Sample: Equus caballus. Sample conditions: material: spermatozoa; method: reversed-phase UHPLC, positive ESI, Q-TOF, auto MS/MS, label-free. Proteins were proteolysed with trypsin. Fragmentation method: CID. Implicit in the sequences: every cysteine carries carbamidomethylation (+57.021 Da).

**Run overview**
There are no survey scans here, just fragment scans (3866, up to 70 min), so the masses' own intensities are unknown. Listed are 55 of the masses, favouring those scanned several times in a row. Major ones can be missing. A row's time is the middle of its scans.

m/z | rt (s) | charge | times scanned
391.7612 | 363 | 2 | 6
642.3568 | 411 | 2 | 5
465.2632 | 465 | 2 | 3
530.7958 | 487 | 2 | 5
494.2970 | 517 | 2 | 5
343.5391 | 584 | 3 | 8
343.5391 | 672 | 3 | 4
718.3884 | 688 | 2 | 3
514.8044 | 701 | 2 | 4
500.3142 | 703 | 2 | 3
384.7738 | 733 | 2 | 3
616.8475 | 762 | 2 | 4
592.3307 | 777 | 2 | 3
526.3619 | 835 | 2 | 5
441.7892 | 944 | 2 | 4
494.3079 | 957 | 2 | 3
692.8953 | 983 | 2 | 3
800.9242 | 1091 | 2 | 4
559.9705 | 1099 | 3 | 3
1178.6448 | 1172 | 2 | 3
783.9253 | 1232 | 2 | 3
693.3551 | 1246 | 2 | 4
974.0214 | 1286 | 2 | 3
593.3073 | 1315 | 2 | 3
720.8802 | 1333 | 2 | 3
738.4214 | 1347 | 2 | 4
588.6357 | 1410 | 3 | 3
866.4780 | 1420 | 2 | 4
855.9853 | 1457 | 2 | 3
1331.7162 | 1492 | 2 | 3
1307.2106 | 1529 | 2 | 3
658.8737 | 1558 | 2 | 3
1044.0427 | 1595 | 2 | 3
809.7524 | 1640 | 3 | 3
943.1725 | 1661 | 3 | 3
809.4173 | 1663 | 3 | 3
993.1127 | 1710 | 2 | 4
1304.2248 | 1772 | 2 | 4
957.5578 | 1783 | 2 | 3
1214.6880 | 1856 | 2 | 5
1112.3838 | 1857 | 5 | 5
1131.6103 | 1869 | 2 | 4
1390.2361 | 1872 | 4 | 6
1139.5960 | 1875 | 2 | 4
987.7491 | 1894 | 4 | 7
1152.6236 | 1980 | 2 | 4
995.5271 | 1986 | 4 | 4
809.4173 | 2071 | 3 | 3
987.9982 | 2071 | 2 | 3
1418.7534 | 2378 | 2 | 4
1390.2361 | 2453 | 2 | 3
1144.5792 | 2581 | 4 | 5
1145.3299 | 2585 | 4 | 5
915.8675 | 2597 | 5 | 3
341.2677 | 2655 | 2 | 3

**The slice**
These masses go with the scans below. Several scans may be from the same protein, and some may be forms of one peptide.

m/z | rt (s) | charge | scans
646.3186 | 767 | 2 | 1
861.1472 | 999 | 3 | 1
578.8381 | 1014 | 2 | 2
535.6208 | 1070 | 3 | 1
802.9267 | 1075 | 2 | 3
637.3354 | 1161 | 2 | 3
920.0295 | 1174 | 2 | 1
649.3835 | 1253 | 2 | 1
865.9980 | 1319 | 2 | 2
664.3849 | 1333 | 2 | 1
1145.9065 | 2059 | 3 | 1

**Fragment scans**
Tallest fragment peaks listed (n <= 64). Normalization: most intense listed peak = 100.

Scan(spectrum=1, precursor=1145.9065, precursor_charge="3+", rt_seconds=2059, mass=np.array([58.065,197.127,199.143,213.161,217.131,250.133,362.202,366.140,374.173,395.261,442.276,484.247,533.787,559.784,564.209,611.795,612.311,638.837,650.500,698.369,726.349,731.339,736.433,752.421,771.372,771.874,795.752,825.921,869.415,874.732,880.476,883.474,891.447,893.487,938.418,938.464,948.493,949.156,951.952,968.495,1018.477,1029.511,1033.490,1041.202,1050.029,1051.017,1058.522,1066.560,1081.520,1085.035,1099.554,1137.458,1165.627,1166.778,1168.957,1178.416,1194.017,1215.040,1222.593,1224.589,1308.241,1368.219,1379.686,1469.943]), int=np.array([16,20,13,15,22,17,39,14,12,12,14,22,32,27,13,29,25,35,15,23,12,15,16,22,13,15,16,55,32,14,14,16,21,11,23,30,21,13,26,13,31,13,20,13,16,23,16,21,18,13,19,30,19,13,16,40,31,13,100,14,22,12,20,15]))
Identified fragments: y3 at 362.202; int(ELM) at 374.173; int(PVVV) at 395.261; b9++ at 484.247; b10++ at 533.787; y11++ at 611.795; b7 at 771.372; b15++ at 825.921; b18++ at 1029.511; b10 at 1066.560; b11 at 1165.627; y11 at 1222.593
Peptide call: SAIRDNNPVVVLENELMYGVPFELSSEAQSK (probable)

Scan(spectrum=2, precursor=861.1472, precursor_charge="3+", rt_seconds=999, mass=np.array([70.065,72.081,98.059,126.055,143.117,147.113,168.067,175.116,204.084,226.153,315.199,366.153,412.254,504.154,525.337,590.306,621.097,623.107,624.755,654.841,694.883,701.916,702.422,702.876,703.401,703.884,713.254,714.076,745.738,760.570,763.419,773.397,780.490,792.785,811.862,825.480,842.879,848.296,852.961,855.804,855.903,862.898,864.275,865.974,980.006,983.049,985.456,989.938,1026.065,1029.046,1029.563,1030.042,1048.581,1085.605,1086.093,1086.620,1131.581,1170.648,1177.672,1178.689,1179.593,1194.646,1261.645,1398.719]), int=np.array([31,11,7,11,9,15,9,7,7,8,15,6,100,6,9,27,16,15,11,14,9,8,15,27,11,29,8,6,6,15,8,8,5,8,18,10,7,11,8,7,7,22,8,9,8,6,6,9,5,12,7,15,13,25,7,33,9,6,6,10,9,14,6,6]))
Identified fragments: Imm-P at 70.065; Imm-V at 72.081; y1 at 147.113; y3 at 315.199; y4 at 412.254; y5 at 525.337; b10++ at 590.306; y13++ at 701.916; b12++ at 702.876; y18-H2O++ at 983.049; b18++ at 1029.046; y11 at 1177.672; b10 at 1179.593
Peptide call: IEAEREPKPEPKPVEEVVLPPAK (probable)

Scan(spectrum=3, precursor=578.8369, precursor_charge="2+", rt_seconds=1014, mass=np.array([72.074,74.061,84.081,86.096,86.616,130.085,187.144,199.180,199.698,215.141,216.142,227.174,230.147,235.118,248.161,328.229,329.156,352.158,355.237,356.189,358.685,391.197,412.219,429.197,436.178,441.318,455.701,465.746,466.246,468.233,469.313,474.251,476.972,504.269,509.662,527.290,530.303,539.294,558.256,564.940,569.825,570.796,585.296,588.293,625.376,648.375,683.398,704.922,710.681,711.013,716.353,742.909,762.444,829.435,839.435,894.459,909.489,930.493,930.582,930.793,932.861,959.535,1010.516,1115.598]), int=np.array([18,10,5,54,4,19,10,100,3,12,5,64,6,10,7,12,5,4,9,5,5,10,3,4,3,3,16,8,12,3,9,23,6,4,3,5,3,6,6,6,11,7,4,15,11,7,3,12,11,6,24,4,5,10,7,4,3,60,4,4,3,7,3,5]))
Identified fragments: Imm-T at 74.061; Imm-K-NH3 at 84.081; Imm-L/I at 86.096; y1-NH3 at 130.085; a2 at 199.180; b2 at 227.174; y2-H2O at 230.147; y2 at 248.161; b3 at 328.229; int(LQN) at 356.189; y6++ at 358.685; y8++ at 465.746; y4 at 474.251; precursor-H2O++ at 569.825; y5 at 588.293; b6 at 683.398; y6 at 716.353; b7-H2O at 762.444; y7 at 829.435; b8 at 909.489; y8 at 930.493
Peptide call: LITLQNPETK (probable)

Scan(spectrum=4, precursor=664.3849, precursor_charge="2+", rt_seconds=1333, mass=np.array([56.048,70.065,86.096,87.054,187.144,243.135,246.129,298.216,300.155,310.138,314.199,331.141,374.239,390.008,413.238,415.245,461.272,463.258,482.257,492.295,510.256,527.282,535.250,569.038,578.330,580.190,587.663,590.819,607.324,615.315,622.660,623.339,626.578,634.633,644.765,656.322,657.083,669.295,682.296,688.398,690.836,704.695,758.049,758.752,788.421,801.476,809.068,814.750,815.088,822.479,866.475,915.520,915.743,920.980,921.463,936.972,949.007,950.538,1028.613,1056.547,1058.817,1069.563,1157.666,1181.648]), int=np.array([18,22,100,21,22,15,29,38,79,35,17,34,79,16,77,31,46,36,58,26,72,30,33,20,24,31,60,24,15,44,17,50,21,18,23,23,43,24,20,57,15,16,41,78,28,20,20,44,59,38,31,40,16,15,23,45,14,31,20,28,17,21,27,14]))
Identified fragments: Imm-L/I at 86.096; Imm-N at 87.054; b3 at 300.155; y3 at 374.239; b4 at 413.238; y4 at 461.272; b5-NH3 at 510.256; b5 at 527.282; b6-NH3 at 623.339; y6 at 688.398; y7 at 801.476; y8 at 915.520; y9 at 1028.613; y10 at 1157.666; b11 at 1181.648
Peptide call: LGELNINISNIK (secure)

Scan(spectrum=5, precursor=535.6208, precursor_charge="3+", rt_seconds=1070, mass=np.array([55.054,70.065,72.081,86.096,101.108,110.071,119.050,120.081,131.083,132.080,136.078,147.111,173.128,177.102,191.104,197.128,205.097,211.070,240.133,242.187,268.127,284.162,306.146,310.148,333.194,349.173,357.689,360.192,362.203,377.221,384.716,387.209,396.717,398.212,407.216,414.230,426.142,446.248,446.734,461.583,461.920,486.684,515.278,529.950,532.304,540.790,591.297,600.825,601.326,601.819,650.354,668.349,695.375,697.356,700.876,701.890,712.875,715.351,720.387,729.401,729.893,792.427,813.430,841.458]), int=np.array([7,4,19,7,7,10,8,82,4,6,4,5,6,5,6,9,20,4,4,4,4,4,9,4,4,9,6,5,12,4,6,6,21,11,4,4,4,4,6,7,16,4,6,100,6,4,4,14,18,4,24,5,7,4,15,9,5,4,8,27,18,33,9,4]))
Identified fragments: Imm-P at 70.065; Imm-V at 72.081; Imm-L/I at 86.096; Imm-K at 101.108; Imm-H at 110.071; Imm-F at 120.081; Imm-Y at 136.078; y1 at 147.111; a2 at 177.102; int(VP) at 197.128; b2 at 205.097; b3 at 306.146; int(TAH) at 310.148; b7++ at 357.689; int(VPY) at 360.192; y3 at 362.203; b4-H2O at 387.209; y7++ at 396.717; b8-H2O++ at 398.212; b8++ at 407.216; y8++ at 446.248; b9-H2O++ at 446.734; y5-NH3 at 515.278; precursor-NH3+++ at 529.950; y5 at 532.304; y11++ at 600.825; y11++ isotope at 601.326; y12++ at 650.354; y6 at 695.375; y13++ at 700.876; y14-H2O++ at 720.387; y14++ at 729.401; y7 at 792.427; b8 at 813.430
Peptide call: FGTVTAHVPYGISQK (secure)

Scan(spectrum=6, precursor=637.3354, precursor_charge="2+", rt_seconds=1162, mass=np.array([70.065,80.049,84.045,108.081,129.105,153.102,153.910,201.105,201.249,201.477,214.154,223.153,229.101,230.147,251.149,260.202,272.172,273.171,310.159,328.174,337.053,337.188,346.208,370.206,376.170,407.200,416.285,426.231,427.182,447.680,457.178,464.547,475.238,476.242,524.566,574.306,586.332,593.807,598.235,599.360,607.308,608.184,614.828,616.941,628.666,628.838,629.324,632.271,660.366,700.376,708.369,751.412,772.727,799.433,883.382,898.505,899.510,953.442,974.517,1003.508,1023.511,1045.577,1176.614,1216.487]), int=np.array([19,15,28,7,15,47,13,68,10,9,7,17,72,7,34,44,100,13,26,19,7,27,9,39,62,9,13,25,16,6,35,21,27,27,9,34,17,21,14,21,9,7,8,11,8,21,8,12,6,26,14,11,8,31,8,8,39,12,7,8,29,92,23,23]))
Identified fragments: Imm-P at 70.065; a2 at 201.105; b2 at 229.101; y2 at 272.172; b3 at 376.170; b4 at 475.238; b5 at 574.306; y5 at 586.332; y6 at 700.376; y8 at 898.505; y9 at 1045.577; y10 at 1176.614
Peptide call: PMFVVNTNVPR (probable)

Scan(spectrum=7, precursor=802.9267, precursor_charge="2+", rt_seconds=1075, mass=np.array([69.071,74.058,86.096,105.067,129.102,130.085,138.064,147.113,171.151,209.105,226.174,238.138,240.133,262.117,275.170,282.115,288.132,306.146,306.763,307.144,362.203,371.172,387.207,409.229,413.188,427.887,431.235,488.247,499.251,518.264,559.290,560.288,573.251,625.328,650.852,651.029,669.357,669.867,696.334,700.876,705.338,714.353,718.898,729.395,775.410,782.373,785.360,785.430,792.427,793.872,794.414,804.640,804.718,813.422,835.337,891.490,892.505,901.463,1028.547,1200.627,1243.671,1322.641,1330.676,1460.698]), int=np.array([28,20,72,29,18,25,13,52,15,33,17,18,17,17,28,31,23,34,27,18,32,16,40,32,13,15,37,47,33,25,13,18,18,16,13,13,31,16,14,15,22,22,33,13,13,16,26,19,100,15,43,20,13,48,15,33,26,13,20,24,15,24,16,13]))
The same neutral mass as scan 5, at another charge and at about the same time. Recurring here: that scan's b3, b8, y1, y3, y7, y13++ and y14++.
Identified fragments: Imm-L/I at 86.096; y1-H2O at 129.102; y1-NH3 at 130.085; y1 at 147.113; y2 at 275.170; b3-H2O at 288.132; b3 at 306.146; y3 at 362.203; b4-H2O at 387.207; b5-H2O at 488.247; b6-H2O at 559.290; b7-H2O at 696.334; y13++ at 700.876; b7 at 714.353; y14++ at 729.395; a8 at 785.430; y7 at 792.427; precursor-NH3++ at 794.414; b8 at 813.422; y8 at 891.490; y9 at 1028.547; y11 at 1200.627; b13 at 1330.676
Peptide call: FGTVTAHVPYGISQK (secure)

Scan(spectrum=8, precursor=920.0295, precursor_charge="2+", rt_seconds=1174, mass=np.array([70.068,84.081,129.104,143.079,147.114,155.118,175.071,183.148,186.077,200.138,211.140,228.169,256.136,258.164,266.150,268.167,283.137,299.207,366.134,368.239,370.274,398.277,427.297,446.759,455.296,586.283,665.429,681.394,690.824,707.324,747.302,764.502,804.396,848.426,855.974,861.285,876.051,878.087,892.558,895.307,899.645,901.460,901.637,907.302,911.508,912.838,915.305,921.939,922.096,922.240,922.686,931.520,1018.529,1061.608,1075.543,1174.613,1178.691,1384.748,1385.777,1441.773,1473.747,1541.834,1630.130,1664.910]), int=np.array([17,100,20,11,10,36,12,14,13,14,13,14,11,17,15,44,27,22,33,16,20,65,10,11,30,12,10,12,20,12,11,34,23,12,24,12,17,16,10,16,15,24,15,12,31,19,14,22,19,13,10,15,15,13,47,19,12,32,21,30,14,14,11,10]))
Identified fragments: Imm-K-NH3 at 84.081; b2 at 200.138; b3 at 299.207; b4 at 398.277; b5 at 455.296; b7 at 665.429; b8 at 764.502; y8 at 848.426; y18++ at 855.974; b10 at 892.558; precursor-NH3++ at 911.508; y10 at 1018.529; y11 at 1075.543; y12 at 1174.613; y14 at 1384.748; y15 at 1441.773; b18 at 1664.910
Peptide call: KAVVGPLVGAVVQGTNSSR (secure)

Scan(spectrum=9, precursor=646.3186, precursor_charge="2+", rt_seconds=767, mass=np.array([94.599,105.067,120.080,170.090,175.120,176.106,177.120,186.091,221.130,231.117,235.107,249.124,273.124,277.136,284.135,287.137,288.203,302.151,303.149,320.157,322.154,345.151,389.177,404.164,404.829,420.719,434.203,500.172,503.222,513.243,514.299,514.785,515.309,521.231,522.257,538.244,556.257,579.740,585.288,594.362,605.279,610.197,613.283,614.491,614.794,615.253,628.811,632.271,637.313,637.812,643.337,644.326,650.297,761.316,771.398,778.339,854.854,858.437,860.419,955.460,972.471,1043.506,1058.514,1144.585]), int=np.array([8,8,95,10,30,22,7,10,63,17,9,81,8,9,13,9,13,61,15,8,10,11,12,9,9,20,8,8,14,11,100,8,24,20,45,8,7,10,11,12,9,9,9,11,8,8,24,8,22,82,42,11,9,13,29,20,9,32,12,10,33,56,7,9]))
Identified fragments: Imm-F at 120.080; y1 at 175.120; a2 at 221.130; b2-H2O at 231.117; b2 at 249.124; int(TAN) at 287.137; y2 at 288.203; b3-H2O at 302.151; b3 at 320.157; y7-H2O++ at 420.719; b4 at 434.203; b5-H2O at 503.222; y4 at 514.299; b5 at 521.231; y9++ at 522.257; b6-NH3 at 632.271; precursor-H2O++ at 637.313; precursor-NH3++ at 637.812; y5 at 643.337; b7-NH3 at 761.316; y6 at 771.398; b7 at 778.339; y7 at 858.437; y8-NH3 at 955.460; y8 at 972.471; y9 at 1043.506
Peptide call: FTANSQEPEIR (secure)

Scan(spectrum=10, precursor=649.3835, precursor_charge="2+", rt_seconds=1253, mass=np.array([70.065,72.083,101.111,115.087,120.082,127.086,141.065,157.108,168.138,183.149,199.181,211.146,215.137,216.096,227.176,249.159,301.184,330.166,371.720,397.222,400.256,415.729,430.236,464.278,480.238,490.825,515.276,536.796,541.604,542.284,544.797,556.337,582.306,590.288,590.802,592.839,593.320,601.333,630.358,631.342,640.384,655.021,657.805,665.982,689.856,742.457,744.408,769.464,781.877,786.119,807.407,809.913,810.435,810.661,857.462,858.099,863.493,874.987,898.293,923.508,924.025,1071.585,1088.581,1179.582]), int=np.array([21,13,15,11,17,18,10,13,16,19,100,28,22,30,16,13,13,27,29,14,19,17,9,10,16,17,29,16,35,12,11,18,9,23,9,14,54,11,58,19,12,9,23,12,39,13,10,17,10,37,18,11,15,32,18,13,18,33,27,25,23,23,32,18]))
Identified fragments: Imm-P at 70.065; Imm-V at 72.083; y1-H2O at 157.108; a2 at 199.181; b2 at 227.176; int(TID) at 330.166; y6++ at 371.720; y4 at 515.276; b5 at 556.337; y10++ at 592.839; precursor-H2O++ at 640.384; y7 at 857.462; y9 at 1071.585
Peptide call: ILTIDVKPGWR (probable)

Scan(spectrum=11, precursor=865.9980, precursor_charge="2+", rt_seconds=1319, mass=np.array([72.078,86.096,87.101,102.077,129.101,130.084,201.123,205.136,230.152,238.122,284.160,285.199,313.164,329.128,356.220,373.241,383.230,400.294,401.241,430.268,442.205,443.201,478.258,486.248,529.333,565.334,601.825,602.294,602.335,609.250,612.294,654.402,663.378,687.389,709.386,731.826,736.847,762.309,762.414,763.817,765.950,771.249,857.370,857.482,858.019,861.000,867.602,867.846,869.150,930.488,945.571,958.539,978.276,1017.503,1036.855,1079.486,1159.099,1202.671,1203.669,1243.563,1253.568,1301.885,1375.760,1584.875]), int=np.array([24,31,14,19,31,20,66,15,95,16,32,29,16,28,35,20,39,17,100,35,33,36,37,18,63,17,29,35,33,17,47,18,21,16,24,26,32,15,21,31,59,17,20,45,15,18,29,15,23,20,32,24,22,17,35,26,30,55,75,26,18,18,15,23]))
Identified fragments: Imm-V at 72.078; Imm-L/I at 86.096; y1-H2O at 129.101; y1-NH3 at 130.084; b2 at 201.123; int(PCA) at 329.128; a4 at 373.241; b4-H2O at 383.230; b4 at 401.241; b5 at 529.333; y5 at 565.334; y11++ at 601.825; y14++ at 765.950; precursor-NH3++ at 857.482; y9 at 945.571; y11 at 1202.671; y11 isotope at 1203.669; b15 at 1584.875
Peptide call: VTVTKPCAPIVTFGIK (probable)

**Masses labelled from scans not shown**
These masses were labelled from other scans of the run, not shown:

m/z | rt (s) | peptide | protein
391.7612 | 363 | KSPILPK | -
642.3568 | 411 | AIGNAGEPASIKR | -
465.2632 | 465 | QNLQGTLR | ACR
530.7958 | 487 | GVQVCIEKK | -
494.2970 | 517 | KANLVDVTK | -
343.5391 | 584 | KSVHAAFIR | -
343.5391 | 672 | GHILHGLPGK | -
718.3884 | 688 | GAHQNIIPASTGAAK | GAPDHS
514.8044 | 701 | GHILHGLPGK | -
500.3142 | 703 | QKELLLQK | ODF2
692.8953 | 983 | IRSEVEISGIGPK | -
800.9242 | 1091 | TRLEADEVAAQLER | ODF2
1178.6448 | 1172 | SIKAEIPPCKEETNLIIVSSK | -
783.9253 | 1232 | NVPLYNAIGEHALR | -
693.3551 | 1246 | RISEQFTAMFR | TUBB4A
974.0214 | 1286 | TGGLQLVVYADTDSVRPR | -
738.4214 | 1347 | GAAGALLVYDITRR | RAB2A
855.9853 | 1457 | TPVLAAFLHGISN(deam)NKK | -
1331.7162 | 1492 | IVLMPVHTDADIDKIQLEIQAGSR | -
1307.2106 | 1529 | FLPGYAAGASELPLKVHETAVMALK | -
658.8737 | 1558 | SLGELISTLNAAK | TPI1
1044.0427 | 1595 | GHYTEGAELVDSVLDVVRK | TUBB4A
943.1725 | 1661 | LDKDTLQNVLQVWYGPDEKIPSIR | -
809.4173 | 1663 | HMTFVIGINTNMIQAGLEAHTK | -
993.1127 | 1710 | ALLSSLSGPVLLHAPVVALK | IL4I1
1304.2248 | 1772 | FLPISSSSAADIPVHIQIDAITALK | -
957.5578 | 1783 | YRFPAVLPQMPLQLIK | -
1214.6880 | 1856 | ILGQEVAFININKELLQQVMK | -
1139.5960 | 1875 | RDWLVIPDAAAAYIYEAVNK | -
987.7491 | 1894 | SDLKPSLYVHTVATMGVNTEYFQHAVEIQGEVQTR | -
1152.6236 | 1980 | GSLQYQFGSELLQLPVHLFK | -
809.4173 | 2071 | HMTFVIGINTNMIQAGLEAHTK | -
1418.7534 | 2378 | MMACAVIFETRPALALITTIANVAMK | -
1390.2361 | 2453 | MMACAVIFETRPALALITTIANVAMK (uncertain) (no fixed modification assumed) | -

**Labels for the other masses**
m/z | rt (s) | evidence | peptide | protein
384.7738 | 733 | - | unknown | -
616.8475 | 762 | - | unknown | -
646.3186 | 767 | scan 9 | FTANSQEPEIR | Chromosome 5 C1orf56 homolog (A0A9L0SLJ4)
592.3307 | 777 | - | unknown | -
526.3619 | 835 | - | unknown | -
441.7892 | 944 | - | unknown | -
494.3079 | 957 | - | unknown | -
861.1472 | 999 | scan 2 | IEAEREPKPEPKPVEEVVLPPAK | GAPDHS
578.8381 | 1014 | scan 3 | LITLQNPETK | CYB5R2
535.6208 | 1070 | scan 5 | FGTVTAHVPYGISQK | NT5C1B
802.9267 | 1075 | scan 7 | FGTVTAHVPYGISQK | NT5C1B
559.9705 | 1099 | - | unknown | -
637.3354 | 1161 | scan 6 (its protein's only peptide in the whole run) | PMFVVNTNVPR | MIF (rests on one peptide)
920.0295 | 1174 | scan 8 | KAVVGPLVGAVVQGTNSSR | GK2
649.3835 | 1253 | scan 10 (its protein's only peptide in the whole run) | ILTIDVKPGWR | DNAJB13 (rests on one peptide)
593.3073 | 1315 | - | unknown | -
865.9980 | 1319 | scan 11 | VTVTKPCAPIVTFGIK | CIMAP1A
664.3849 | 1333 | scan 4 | LGELNINISNIK | GK2
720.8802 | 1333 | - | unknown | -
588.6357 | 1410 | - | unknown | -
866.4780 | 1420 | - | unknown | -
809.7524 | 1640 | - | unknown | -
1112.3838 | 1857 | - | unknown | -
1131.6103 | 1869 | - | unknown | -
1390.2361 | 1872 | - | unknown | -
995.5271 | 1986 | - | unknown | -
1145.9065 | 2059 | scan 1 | SAIRDNNPVVVLENELMYGVPFELSSEAQSK | PDHB
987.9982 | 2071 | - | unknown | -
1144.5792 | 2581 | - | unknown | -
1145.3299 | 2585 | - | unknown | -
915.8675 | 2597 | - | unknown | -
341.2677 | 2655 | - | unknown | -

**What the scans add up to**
- Scans 4 and 8: 2 peptides of glycerol kinase (GK2, F6UEE0). These scans cover residues 6-24 and 75-86 of its 529 residues.